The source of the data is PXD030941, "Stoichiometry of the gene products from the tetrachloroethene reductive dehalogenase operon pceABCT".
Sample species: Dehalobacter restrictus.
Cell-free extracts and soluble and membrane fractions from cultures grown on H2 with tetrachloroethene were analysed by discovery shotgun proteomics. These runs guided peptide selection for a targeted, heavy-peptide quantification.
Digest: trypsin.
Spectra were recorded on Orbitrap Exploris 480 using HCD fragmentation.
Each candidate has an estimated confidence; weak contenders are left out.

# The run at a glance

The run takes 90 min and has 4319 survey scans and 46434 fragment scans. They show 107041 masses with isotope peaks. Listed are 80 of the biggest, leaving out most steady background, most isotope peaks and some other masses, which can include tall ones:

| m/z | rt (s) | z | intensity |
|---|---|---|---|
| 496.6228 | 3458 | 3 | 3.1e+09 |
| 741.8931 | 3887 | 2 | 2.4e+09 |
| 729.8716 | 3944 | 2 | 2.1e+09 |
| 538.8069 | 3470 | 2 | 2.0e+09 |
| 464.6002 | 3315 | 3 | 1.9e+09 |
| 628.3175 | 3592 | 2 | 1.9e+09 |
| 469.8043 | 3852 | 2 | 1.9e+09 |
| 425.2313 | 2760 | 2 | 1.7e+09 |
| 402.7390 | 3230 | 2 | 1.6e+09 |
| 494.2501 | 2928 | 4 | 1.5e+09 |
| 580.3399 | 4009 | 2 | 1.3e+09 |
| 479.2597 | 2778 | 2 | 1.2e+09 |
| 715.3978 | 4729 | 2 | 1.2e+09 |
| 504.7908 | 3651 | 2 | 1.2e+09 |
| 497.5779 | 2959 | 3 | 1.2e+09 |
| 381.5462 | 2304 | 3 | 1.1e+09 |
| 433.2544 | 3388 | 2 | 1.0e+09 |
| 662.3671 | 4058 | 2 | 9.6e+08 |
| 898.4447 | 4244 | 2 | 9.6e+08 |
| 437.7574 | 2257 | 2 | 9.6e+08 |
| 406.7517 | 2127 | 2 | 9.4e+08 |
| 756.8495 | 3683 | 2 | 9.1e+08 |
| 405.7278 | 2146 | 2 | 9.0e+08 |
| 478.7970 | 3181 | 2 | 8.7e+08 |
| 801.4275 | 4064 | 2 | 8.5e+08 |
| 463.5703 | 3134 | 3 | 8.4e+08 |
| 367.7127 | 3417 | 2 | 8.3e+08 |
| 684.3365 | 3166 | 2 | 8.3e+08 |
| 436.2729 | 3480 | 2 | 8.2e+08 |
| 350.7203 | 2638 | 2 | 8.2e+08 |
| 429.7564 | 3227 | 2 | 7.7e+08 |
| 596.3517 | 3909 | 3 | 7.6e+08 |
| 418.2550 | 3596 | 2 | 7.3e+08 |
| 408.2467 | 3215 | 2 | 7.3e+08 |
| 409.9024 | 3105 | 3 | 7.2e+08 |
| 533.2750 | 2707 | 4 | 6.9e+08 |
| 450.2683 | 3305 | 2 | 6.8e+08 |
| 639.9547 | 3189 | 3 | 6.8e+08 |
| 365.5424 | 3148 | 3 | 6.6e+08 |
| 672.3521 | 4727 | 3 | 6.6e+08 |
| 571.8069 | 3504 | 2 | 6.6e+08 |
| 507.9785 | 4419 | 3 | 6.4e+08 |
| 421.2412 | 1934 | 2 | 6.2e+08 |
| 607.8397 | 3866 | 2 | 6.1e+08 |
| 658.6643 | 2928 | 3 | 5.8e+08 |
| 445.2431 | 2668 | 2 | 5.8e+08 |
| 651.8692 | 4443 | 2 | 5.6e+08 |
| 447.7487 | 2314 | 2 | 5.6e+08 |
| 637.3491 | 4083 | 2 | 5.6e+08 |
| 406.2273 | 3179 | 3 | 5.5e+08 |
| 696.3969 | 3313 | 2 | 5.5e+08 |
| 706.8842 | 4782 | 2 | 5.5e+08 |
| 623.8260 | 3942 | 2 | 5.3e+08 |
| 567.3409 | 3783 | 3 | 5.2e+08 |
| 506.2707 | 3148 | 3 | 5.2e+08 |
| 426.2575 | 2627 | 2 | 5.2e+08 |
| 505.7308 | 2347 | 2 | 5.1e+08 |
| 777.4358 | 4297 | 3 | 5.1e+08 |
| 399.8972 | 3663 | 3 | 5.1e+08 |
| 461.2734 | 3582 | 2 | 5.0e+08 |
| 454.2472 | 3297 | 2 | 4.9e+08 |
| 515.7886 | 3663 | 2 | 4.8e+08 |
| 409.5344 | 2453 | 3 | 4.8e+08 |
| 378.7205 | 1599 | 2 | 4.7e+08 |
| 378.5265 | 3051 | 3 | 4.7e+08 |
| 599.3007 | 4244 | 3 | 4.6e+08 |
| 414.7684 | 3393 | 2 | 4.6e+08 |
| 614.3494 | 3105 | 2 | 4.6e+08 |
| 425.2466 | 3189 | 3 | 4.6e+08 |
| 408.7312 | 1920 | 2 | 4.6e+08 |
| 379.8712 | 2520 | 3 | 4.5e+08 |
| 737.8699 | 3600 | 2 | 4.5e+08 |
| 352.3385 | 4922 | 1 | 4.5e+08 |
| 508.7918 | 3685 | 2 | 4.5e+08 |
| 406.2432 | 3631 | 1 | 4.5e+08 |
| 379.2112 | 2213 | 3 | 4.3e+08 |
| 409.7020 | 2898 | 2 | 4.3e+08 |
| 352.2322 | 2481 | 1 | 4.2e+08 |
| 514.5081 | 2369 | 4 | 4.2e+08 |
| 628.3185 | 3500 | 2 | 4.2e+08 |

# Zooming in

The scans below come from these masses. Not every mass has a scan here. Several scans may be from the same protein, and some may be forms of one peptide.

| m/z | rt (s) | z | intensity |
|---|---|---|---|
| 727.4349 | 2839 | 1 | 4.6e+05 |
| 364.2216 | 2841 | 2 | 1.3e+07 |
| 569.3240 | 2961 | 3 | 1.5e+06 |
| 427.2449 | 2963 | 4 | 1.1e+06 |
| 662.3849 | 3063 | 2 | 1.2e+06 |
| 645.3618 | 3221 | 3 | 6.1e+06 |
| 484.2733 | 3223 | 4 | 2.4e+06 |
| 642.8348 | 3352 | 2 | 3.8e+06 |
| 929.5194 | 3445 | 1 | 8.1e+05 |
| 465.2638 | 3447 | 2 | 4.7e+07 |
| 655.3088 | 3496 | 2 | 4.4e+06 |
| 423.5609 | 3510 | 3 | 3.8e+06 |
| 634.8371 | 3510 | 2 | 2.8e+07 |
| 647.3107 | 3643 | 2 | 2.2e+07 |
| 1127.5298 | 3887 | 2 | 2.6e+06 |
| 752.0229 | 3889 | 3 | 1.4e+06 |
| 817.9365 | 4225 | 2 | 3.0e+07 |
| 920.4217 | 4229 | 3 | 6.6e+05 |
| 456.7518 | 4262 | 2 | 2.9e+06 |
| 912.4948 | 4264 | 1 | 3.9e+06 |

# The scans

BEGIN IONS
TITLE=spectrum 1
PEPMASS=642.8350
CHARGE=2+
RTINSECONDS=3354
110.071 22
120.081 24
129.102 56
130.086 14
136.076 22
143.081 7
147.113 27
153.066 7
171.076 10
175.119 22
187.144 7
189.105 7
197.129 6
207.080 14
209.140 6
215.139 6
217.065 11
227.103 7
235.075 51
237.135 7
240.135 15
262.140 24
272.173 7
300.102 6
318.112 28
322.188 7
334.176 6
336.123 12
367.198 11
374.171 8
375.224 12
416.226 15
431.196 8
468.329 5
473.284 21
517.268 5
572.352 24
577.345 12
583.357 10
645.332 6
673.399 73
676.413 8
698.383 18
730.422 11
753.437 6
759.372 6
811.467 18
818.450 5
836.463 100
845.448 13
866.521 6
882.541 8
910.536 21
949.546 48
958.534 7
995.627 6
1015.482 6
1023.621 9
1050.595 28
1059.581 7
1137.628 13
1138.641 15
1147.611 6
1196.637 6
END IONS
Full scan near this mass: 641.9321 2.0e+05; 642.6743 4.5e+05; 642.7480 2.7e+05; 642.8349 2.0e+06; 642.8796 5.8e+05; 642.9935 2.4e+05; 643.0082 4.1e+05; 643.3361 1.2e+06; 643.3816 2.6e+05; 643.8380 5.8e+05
Interpretation: M(ox)STLYTVANIR (confidence 99%)
From: NH(3)-dependent NAD(+) synthetase (nadE, A0A857DGP3)
Ions assigned: immonium Y 136.08, b2-CH4SO 171.08, y1 175.12, int(TL-CO) 187.14, int(TL-H2O) 197.13, a2 207.08, int(TL) 215.14, b2-H2O 217.07, b2 235.08, b3-H2O 318.11, b3 336.12, b4-H2O 431.20, y4 473.28, y5 572.35, y6 673.40, y7-H2O 818.45, y7 836.46, y8 949.55, y9 1050.60, y10 1137.63, y10 iso1 1138.64

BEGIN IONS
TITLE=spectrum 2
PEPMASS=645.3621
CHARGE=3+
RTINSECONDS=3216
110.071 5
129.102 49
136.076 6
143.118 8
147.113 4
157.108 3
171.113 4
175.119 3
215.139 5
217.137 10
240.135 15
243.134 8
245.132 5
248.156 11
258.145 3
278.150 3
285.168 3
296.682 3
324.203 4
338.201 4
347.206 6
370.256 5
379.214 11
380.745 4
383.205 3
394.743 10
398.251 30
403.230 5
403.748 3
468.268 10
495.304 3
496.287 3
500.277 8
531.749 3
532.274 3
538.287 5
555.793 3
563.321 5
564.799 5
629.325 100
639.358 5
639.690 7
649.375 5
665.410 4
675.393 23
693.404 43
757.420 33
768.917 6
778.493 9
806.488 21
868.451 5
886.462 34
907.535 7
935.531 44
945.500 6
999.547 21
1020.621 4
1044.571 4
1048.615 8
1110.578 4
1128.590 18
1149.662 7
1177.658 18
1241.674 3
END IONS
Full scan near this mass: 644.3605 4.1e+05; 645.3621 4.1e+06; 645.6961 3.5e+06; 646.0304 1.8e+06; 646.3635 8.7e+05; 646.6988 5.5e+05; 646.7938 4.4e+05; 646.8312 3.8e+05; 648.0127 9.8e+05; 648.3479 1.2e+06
Interpretation: RQLPPTIELEKPERLD (confidence 99%)
From: NH(3)-dependent NAD(+) synthetase (nadE, A0A857DGP3)
Ions assigned: int(TI) 215.14, int(EK-H2O) 240.14, int(IE) 243.13, b4++ 248.16, int(EK) 258.15, b2 285.17, b5++ 296.68, b6-H2O++ 338.20, b6++ 347.21, a3 370.26, y6++ 379.21, int(PER) 383.21, b7-H2O++ 394.74, b3 398.25, y3 403.23, b7++ 403.75, b8++ 468.27, b4 495.30, int(PERL) 496.29, y8++ 500.28, y4 532.27, int(PPTIE) 538.29, y9-H2O++ 555.79, y9++ 564.80, y5 629.33, parent-H2O+++ 639.36, parent-NH3+++ 639.69, a6 665.41, b6-H2O 675.39, b6 693.40, y6 757.42, y13++ 768.92, a7 778.49, b7 806.49, y7-H2O 868.45, y7 886.46, a8 907.54, b8 935.53, y8 999.55, a9 1020.62, b9 1048.62, y9-H2O 1110.58, y9 1128.59, a10 1149.66, b10 1177.66, y10 1241.67

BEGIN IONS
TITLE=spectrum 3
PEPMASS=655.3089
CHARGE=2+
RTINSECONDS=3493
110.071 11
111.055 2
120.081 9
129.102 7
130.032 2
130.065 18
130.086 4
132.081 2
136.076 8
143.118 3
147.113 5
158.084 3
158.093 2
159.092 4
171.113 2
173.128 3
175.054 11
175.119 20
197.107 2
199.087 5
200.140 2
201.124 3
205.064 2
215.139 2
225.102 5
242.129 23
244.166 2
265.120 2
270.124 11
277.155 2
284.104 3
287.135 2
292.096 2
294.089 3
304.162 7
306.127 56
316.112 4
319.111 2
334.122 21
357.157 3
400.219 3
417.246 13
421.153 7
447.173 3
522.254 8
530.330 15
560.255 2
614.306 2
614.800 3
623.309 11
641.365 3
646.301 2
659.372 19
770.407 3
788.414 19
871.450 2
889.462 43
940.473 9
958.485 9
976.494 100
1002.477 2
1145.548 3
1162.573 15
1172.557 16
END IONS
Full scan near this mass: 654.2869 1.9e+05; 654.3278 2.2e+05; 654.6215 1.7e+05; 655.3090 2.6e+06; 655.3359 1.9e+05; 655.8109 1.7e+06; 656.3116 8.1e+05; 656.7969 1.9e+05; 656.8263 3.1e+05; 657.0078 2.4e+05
Interpretation: M(ox)WSTEEILER (confidence 99%)
From: NH(3)-dependent NAD(+) synthetase (nadE, A0A857DGP3)
Ions assigned: y1-NH3 158.09, immonium W 159.09, y1 175.12, b2-CH4SO 270.12, y2-NH3 287.14, y2 304.16, a2 306.13, b2-H2O 316.11, b2 334.12, b3-CH4SO 357.16, y3-NH3 400.22, y3 417.25, b3 421.15, int(STEE) 447.17, y4 530.33, parent-CH4SO++ 623.31, y5-H2O 641.37, parent-H2O++ 646.30, y5 659.37, y6-H2O 770.41, y6 788.41, y7-H2O 871.45, y7 889.46, y8-H2O 958.49, y8 976.49, y9-NH3 1145.55, y9 1162.57

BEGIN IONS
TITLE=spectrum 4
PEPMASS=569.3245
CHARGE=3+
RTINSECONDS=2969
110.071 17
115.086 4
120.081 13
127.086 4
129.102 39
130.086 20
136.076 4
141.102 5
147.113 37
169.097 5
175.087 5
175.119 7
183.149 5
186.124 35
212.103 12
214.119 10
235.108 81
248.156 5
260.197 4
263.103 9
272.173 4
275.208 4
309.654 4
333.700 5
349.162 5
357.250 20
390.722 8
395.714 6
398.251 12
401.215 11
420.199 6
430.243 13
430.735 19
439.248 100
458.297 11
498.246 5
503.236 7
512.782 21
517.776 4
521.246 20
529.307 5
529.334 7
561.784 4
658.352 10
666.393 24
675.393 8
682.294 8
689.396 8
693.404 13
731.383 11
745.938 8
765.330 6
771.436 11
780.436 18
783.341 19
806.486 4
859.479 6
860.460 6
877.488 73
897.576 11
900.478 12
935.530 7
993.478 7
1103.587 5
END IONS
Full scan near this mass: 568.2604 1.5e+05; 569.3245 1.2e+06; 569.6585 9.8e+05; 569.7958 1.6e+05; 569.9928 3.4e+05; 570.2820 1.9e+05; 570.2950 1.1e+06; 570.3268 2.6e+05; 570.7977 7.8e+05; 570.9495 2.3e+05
Relative to scan 2, the neutral mass is about 228.11 Da lighter. Recurring here: that scan's b3, b4++, b6, b7 and b8. Shifted by that mass: scan 2's y3 to 175.12 (y1 here), y5 to 401.22 (y3 here), y6 to 529.31 (y4 here), y7 to 658.35 (y5 here), y8 to 771.44 (y6 here).
Interpretation: RQLPPTIELEKPER (confidence 90%)
From: NH(3)-dependent NAD(+) synthetase (nadE, A0A857DGP3)
Ions assigned: y1 175.12, b4++ 248.16, b3 398.25, y3 401.22, y4 529.31, y5 658.35, b6-H2O 675.39, b6 693.40, y6 771.44, b7 806.49, y7 900.48, b8 935.53

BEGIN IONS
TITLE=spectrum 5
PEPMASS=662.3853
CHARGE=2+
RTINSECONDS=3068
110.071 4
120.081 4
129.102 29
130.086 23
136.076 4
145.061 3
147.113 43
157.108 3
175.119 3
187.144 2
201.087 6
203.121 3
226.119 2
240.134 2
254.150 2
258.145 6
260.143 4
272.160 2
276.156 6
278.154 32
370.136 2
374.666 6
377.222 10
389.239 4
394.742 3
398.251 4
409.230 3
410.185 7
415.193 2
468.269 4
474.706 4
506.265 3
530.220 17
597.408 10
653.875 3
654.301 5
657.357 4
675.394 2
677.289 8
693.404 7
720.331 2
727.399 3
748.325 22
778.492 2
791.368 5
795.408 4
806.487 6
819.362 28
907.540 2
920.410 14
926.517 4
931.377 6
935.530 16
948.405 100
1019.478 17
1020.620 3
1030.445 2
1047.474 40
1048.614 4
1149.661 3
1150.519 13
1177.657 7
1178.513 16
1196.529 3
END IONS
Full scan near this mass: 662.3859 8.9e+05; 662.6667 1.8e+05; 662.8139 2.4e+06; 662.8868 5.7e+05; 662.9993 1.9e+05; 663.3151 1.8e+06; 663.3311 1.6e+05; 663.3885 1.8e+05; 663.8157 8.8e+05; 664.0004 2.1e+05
Relative to scan 4, the neutral mass is about 382.20 Da lighter. Recurring here: scan 4's b3, b6, b7 and b8. Shifted by that mass: that scan's y4 to 147.11 (y1 here), y5 to 276.16 (y2 here), y6 to 389.24 (y3 here).
Interpretation: RQLPPTIELEK (confidence 99%)
From: NH(3)-dependent NAD(+) synthetase (nadE, A0A857DGP3)
Ions assigned: y1-H2O 129.10, y1-NH3 130.09, y1 147.11, y2-H2O 258.15, y2 276.16, y3 389.24, b7-H2O++ 394.74, b3 398.25, b8++ 468.27, parent-NH3++ 653.88, b6-H2O 675.39, b6 693.40, a7 778.49, b7 806.49, a8 907.54, y8 926.52, b8 935.53, a9 1020.62, b9 1048.61, y10-H2O 1149.66, b10 1177.66

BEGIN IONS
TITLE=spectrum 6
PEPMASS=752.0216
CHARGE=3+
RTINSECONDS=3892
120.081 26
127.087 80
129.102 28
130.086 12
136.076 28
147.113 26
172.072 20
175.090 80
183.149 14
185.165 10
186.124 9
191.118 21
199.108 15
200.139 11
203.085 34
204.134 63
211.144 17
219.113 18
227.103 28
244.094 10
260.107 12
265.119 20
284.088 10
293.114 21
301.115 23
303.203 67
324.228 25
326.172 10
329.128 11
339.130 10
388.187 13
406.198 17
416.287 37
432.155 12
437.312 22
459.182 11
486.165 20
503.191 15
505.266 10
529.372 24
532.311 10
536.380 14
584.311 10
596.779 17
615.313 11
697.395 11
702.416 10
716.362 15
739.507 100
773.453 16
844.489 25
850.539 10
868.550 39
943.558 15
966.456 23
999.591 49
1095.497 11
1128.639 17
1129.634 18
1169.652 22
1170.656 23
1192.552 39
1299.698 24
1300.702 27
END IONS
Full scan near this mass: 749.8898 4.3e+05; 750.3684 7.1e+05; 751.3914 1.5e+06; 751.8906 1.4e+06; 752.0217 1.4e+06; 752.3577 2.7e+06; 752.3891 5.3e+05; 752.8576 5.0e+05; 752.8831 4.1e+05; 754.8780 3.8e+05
Interpretation: EYLVVGTDNAPESYTGYFTK (confidence 90%)
From: NH(3)-dependent NAD(+) synthetase (nadE, A0A857DGP3)
Ions assigned: immonium F 120.08, y1-H2O 129.10, y1-NH3 130.09, immonium Y 136.08, y1 147.11, a2 265.12, b2 293.11, b3-H2O 388.19, b3 406.20, b4 505.27, y10++ 596.78, y5 615.31, y6 716.36, y8 966.46, y9 1095.50, y10 1192.55
Apparently also in the isolation window: AMGNEMEPILIVGK (2+, m/z 751.39): b2 203.09, y2 204.13, b3 260.11, y3 303.20, y4 416.29, b5 503.19, y5 529.37, y7 739.51, y8 868.55, y9 999.59, y10 1128.64, y12 1299.70

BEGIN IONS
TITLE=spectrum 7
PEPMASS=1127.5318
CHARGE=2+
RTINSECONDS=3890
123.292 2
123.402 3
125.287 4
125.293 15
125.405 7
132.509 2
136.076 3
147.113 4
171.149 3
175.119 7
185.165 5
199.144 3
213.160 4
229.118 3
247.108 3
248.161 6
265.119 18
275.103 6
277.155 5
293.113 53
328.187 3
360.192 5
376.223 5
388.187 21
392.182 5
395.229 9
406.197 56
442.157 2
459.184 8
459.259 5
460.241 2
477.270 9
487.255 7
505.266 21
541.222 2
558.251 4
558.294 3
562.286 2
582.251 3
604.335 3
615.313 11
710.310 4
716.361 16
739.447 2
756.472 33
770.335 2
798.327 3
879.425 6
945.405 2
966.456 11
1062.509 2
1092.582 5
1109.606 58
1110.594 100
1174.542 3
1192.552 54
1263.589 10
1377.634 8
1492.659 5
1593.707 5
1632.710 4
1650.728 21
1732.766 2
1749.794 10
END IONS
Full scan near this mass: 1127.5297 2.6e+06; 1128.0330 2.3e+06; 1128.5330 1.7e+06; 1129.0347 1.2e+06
Same neutral mass as scan 6, in a different charge state and at about the same time. Shared peaks include that scan's b2, b3, b4, y1, y5, y6, y8 and y10.
Interpretation: EYLVVGTDNAPESYTGYFTK (confidence 99%)
From: NH(3)-dependent NAD(+) synthetase (nadE, A0A857DGP3)
Ions assigned: immonium Y 136.08, y1 147.11, int(VV-CO) 171.15, int(LV-CO) 185.17, int(VV) 199.14, int(LV) 213.16, y2 248.16, a2 265.12, b2-H2O 275.10, int(YL) 277.16, b2 293.11, int(YLV) 376.22, b3-H2O 388.19, y3 395.23, b3 406.20, a4 477.27, b4-H2O 487.26, b4 505.27, y4 558.29, b5 604.34, y5 615.31, y6 716.36, y7 879.43, y8 966.46, b10 1062.51, y10-H2O 1174.54, y10 1192.55, y11 1263.59, y12 1377.63, y13 1492.66, y14 1593.71, y15-H2O 1632.71, y15 1650.73, y16-NH3 1732.77, y16 1749.79

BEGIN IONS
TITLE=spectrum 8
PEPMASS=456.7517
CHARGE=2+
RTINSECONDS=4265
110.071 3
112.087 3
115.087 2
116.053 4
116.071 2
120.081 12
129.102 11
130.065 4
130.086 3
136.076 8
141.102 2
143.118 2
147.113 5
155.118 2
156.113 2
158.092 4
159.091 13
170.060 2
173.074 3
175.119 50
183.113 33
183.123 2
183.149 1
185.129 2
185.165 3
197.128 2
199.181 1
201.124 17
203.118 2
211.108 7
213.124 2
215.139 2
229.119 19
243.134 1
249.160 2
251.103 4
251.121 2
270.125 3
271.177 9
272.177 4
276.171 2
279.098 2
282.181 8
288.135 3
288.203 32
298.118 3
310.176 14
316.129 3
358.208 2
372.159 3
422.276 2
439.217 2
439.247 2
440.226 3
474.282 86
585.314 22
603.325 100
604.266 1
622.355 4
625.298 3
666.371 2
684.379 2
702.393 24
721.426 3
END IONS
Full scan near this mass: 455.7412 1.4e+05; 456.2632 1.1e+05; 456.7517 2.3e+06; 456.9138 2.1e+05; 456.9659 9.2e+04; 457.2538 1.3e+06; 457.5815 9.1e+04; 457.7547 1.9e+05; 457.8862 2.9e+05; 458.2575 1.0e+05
Interpretation: (pyro)-QVVEWLR (confidence 98%)
From: NH(3)-dependent NAD(+) synthetase (nadE, A0A857DGP3)
Ions assigned: immonium R-NH3 112.09, y1-NH3 158.09, immonium W 159.09, y1 175.12, a2 183.11, int(VE-CO) 201.12, b2 211.11, int(VE) 229.12, y2-NH3 271.18, a3 282.18, int(EW-CO) 288.14, y2 288.20, int(EW-H2O) 298.12, b3 310.18, int(EW) 316.13, b4 439.22, y3 474.28, y4-H2O 585.31, y4 603.33, b5 625.30, y5-H2O 684.38, y5 702.39

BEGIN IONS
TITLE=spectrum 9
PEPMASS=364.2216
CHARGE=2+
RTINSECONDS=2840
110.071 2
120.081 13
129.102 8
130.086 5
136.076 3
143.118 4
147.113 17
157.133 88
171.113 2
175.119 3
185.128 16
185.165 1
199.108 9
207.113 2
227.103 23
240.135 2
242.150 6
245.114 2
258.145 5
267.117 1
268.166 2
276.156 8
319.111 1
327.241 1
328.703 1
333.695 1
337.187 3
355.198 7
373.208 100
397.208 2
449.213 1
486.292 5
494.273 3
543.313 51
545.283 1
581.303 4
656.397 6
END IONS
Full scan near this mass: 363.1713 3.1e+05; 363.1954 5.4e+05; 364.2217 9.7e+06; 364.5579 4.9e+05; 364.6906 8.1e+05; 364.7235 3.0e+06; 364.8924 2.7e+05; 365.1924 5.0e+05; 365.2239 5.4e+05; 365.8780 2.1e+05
Interpretation: ALGLPEK (confidence 95%)
From: NH(3)-dependent NAD(+) synthetase (nadE, A0A857DGP3)
Ions assigned: y1-H2O 129.10, y1-NH3 130.09, int(LG-CO) 143.12, y1 147.11, a2 157.13, int(LG) 171.11, b2 185.13, int(PE-CO) 199.11, int(PE) 227.10, b3 242.15, y2-H2O 258.15, int(GLP) 268.17, y2 276.16, y6++ 328.70, y3-H2O 355.20, y3 373.21, int(GLPE) 397.21, y4 486.29, y5 543.31, y6 656.40

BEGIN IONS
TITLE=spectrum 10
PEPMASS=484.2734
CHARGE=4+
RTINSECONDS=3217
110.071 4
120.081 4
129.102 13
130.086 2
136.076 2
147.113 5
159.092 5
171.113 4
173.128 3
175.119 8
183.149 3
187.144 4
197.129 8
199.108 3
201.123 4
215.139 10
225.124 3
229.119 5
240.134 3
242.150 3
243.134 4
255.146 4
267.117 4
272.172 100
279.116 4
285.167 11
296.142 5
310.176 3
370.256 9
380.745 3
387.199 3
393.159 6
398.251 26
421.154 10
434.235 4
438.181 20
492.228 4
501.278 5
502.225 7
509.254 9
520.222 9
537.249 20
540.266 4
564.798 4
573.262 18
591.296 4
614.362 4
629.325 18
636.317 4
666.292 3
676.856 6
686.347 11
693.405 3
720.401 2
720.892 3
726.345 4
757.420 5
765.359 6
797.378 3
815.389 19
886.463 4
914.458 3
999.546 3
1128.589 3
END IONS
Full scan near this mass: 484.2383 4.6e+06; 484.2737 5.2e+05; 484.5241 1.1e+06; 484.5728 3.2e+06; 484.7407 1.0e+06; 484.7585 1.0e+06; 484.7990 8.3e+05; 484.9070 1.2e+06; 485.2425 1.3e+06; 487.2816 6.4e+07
Same neutral mass as scan 2, in a different charge state and at about the same time. Shared peaks include scan 2's b3, b6, y5, y6, y7, y8, y9 and y9++.
Interpretation: RQLPPTIELEKPERLD (confidence 99%)
From: NH(3)-dependent NAD(+) synthetase (nadE, A0A857DGP3)
Ions assigned: y2-H2O 229.12, b2 285.17, a3 370.26, b3 398.25, y9++ 564.80, y5 629.33, b6 693.41, y6 757.42, y7 886.46, y8 999.55, y9 1128.59

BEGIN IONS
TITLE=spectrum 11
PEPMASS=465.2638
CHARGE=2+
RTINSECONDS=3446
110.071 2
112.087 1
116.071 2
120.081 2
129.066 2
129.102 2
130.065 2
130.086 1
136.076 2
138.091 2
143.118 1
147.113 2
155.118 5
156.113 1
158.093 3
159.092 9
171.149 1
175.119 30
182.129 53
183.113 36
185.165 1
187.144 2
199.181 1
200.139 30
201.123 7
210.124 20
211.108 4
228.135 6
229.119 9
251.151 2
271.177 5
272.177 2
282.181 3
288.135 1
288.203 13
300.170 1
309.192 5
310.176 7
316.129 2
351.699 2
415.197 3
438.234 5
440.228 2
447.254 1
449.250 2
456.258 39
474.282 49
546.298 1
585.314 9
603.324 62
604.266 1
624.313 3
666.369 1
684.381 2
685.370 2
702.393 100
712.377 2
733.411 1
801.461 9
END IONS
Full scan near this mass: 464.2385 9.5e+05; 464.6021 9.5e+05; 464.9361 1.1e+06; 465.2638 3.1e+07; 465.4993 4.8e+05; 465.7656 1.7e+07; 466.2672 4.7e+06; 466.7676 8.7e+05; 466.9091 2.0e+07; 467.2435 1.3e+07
Relative to scan 8, this peptide measures about 17.02 Da heavier. The peaks in common include that scan's y1, y2, y3, y4 and y5. Shifted by that mass: that scan's b2 to 228.14.
Interpretation: QVVEWLR (confidence 99%)
From: NH(3)-dependent NAD(+) synthetase (nadE, A0A857DGP3)
Ions assigned: immonium R-NH3 112.09, y1-NH3 158.09, immonium W 159.09, y1 175.12, a2 200.14, int(VE-CO) 201.12, b2-H2O 210.12, b2-NH3 211.11, b2 228.14, int(VE) 229.12, y2-NH3 271.18, int(WL-CO) 272.18, int(EW-CO) 288.14, y2 288.20, int(WL) 300.17, b3-H2O 309.19, b3-NH3 310.18, int(EW) 316.13, y5++ 351.70, int(VEW) 415.20, b4-H2O 438.23, parent-H2O++ 456.26, y3 474.28, y4-H2O 585.31, y4 603.32, b5-H2O 624.31, y5-H2O 684.38, y5-NH3 685.37, y5 702.39, y6 801.46

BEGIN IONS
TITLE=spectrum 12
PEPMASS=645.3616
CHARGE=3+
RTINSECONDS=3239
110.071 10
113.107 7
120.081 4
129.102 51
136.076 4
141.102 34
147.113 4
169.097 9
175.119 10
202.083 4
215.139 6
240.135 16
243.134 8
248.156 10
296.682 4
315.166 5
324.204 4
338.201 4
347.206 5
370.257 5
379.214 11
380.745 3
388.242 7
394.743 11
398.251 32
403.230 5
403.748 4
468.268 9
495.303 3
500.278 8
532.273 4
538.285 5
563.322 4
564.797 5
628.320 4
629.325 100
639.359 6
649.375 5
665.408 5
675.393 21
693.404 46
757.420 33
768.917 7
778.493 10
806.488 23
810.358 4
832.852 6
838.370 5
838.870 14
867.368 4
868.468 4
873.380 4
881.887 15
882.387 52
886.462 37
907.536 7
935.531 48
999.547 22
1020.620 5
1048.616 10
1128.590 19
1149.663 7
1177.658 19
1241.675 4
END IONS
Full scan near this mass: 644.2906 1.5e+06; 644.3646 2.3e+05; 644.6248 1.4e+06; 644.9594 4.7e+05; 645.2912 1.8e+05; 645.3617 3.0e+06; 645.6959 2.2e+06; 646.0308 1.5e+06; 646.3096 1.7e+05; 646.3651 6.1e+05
The same precursor as scan 2 and at about the same time. Shared peaks include scan 2's y6++, y7, y8, y8++, y9, y9++, y10 and y13++.
Interpretation: RQLPPTIELEKPERLD (confidence 99%)
From: NH(3)-dependent NAD(+) synthetase (nadE, A0A857DGP3)
Ions assigned: int(TI) 215.14, int(IE) 243.13, b4++ 248.16, b5++ 296.68, y5++ 315.17, b6-H2O++ 338.20, b6++ 347.21, a3 370.26, y6++ 379.21, b7-H2O++ 394.74, b3 398.25, y3 403.23, b7++ 403.75, b8++ 468.27, b4 495.30, y8++ 500.28, y4 532.27, int(PPTIE) 538.29, y9++ 564.80, y5 629.33, parent-H2O+++ 639.36, a6 665.41, b6-H2O 675.39, b6 693.40, y6 757.42, y13++ 768.92, a7 778.49, b7 806.49, y7 886.46, a8 907.54, b8 935.53, y8 999.55, a9 1020.62, b9 1048.62, y9 1128.59, a10 1149.66, b10 1177.66, y10 1241.68

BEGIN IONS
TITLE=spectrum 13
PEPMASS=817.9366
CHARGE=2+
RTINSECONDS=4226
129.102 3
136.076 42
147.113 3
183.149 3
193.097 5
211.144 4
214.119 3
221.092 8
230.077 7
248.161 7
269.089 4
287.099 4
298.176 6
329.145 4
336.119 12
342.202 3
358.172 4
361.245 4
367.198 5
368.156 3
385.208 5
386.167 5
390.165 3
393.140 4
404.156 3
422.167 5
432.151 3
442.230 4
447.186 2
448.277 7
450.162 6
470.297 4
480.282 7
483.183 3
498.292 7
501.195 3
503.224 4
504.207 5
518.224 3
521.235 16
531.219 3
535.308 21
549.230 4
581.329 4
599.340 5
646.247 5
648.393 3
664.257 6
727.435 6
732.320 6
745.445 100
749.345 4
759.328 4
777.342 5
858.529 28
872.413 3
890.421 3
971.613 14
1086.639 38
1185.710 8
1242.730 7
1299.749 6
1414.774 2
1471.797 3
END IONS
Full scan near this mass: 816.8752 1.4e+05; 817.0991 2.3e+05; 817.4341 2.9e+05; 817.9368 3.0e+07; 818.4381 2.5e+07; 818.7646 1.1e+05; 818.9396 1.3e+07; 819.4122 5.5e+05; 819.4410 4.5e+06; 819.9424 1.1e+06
Interpretation: YGDGGVDLLPISSLTK (confidence 99%)
From: NH(3)-dependent NAD(+) synthetase (nadE, A0A857DGP3)
Ions assigned: y1-H2O 129.10, immonium Y 136.08, y1 147.11, int(LP-CO) 183.15, a2 193.10, int(LP) 211.14, int(GGV) 214.12, b2 221.09, int(GDG) 230.08, y2 248.16, int(GDGG) 287.10, int(PIS) 298.18, int(DGGV) 329.15, b3 336.12, int(DLL) 342.20, y3 361.25, int(GVDL) 385.21, b4 393.14, a5 422.17, b5-H2O 432.15, y4 448.28, b5 450.16, int(PISSL) 498.29, a6 521.24, b6-H2O 531.22, y5 535.31, b6 549.23, int(PISSLT) 599.34, b7-H2O 646.25, y6 648.39, b7 664.26, y7-H2O 727.44, y7 745.45, a8 749.35, b8-H2O 759.33, b8 777.34, y8 858.53, b9-H2O 872.41, b9 890.42, y9 971.61, y10 1086.64, y11 1185.71, y12 1242.73, y13 1299.75, y14 1414.77, y15 1471.80

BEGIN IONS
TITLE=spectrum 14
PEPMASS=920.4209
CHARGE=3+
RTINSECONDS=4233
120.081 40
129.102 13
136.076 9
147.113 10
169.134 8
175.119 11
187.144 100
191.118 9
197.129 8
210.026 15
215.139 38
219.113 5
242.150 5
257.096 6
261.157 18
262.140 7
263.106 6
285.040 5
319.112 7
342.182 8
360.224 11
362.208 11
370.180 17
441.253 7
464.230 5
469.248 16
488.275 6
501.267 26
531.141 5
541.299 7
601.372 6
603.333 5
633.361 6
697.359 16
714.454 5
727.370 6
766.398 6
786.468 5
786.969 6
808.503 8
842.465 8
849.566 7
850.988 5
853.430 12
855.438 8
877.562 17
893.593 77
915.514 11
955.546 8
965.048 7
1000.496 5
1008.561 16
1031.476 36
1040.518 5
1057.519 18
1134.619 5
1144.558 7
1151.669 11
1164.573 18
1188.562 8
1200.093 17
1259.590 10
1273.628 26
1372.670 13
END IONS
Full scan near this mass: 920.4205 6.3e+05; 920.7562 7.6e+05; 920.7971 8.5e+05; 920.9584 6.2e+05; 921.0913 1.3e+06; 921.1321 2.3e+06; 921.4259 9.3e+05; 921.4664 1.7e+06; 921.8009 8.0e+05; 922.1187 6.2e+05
Interpretation: TPTAGLWQGQTDEGEMGFSYDLIDK (confidence 99%)
From: NH(3)-dependent NAD(+) synthetase (nadE, A0A857DGP3)
Ions assigned: immonium F 120.08, y1-H2O 129.10, immonium Y 136.08, y1 147.11, y2 262.14, b6 541.30, y5 603.33, b7 727.37, y6 766.40, y7 853.43, b8 855.44, y8 1000.50, b10 1040.52, y9 1057.52, y10 1188.56

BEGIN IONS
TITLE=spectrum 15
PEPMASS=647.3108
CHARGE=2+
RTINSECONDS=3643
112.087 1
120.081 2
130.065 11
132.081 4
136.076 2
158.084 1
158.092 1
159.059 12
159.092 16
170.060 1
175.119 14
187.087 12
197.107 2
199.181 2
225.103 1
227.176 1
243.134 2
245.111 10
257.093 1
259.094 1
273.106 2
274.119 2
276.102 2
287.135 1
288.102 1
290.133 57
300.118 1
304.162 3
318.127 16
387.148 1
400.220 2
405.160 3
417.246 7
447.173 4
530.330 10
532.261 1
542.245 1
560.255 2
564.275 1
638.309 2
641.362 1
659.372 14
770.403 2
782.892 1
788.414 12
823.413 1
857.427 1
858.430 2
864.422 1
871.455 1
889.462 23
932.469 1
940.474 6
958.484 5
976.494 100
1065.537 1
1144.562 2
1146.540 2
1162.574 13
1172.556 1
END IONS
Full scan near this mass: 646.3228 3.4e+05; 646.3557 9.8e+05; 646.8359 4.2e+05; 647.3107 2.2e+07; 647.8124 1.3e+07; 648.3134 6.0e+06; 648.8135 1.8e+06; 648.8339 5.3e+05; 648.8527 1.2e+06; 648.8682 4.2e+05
Compared with scan 3, this peptide measures about 16.00 Da lighter. Recurring here: scan 3's y2, y3, y4, y5, y6, y7, y8 and y9. Moved by the same mass: that scan's b2 to 318.13, b3 to 405.16.
Interpretation: MWSTEEILER (confidence 99%)
From: NH(3)-dependent NAD(+) synthetase (nadE, A0A857DGP3)
Ions assigned: immonium R-NH3 112.09, y1-NH3 158.09, immonium W 159.09, y1 175.12, int(IL-CO) 199.18, int(IL) 227.18, int(EI) 243.13, int(EE) 259.09, int(WS) 274.12, y2-NH3 287.14, a2 290.13, b2-H2O 300.12, y2 304.16, b2 318.13, b3-H2O 387.15, y3-NH3 400.22, b3 405.16, y3 417.25, int(STEE) 447.17, y4 530.33, parent-H2O++ 638.31, y5-H2O 641.36, y5 659.37, y6-H2O 770.40, y6 788.41, y7-H2O 871.46, y7 889.46, y8-H2O 958.48, y8 976.49, y9-H2O 1144.56, y9 1162.57

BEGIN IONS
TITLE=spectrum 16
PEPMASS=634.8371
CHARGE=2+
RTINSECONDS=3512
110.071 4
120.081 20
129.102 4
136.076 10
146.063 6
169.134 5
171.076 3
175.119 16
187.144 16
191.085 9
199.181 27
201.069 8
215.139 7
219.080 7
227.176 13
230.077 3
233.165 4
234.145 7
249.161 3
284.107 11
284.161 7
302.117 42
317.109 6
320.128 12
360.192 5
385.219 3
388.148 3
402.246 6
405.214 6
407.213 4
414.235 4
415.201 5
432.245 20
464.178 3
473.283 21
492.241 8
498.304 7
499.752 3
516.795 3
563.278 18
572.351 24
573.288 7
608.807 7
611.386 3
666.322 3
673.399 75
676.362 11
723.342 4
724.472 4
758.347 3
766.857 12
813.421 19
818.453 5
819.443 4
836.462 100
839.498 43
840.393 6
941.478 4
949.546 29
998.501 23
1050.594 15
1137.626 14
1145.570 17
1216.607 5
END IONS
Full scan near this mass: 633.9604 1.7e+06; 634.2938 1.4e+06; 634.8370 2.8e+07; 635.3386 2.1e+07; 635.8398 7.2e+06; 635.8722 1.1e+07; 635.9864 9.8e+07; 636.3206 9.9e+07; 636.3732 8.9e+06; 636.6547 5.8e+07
Compared with scan 1, this peptide measures about 16.00 Da lighter. Shared peaks include that scan's y1, y4, y5, y6, y7, y8, y9 and y10. Shifted by that mass: scan 1's b2 to 219.08, b3 to 320.13.
Interpretation: MSTLYTVANIR (confidence 99%)
From: NH(3)-dependent NAD(+) synthetase (nadE, A0A857DGP3)
Ions assigned: immonium Y 136.08, y1 175.12, int(TL-CO) 187.14, a2 191.09, b2-H2O 201.07, int(TL) 215.14, b2 219.08, b3-H2O 302.12, b3 320.13, y3-NH3 385.22, y3 402.25, b4-H2O 415.20, y4 473.28, y9-H2O++ 516.80, y5 572.35, y6 673.40, y7-H2O 818.45, y7-NH3 819.44, y7 836.46, y8 949.55, y9 1050.59, y10 1137.63

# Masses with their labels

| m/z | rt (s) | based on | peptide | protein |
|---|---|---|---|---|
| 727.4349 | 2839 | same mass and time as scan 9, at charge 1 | ALGLPEK | nadE |
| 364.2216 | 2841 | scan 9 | ALGLPEK | nadE |
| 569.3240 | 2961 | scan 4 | RQLPPTIELEKPER | nadE |
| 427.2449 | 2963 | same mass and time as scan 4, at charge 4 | RQLPPTIELEKPER | nadE |
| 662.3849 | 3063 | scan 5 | RQLPPTIELEK | nadE |
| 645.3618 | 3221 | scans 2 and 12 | RQLPPTIELEKPERLD | nadE |
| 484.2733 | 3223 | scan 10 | RQLPPTIELEKPERLD | nadE |
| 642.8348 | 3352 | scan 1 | M(ox)STLYTVANIR | nadE |
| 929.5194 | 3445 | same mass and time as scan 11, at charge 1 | QVVEWLR | nadE |
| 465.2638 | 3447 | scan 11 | QVVEWLR | nadE |
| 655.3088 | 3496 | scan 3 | M(ox)WSTEEILER | nadE |
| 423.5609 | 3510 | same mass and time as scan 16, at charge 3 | MSTLYTVANIR | nadE |
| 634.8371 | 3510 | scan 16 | MSTLYTVANIR | nadE |
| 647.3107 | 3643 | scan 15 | MWSTEEILER | nadE |
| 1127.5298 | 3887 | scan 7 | EYLVVGTDNAPESYTGYFTK | nadE |
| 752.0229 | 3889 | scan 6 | EYLVVGTDNAPESYTGYFTK | nadE |
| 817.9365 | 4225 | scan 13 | YGDGGVDLLPISSLTK | nadE |
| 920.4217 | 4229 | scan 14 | TPTAGLWQGQTDEGEMGFSYDLIDK | nadE |
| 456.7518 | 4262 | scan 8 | (pyro)-QVVEWLR | nadE |
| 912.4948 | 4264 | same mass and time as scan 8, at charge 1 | (pyro)-QVVEWLR | nadE |

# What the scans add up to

- Scans 1, 2, 3, 4, 5, 6, 7, 8, 9, 10, 11, 12, 13, 14, 15 and 16: 10 peptides of NH(3)-dependent NAD(+) synthetase (nadE, A0A857DGP3). These scans cover residues 1-10, 13-19, 126-172, 181-187, 192-216 and 242-257 of its 257 residues.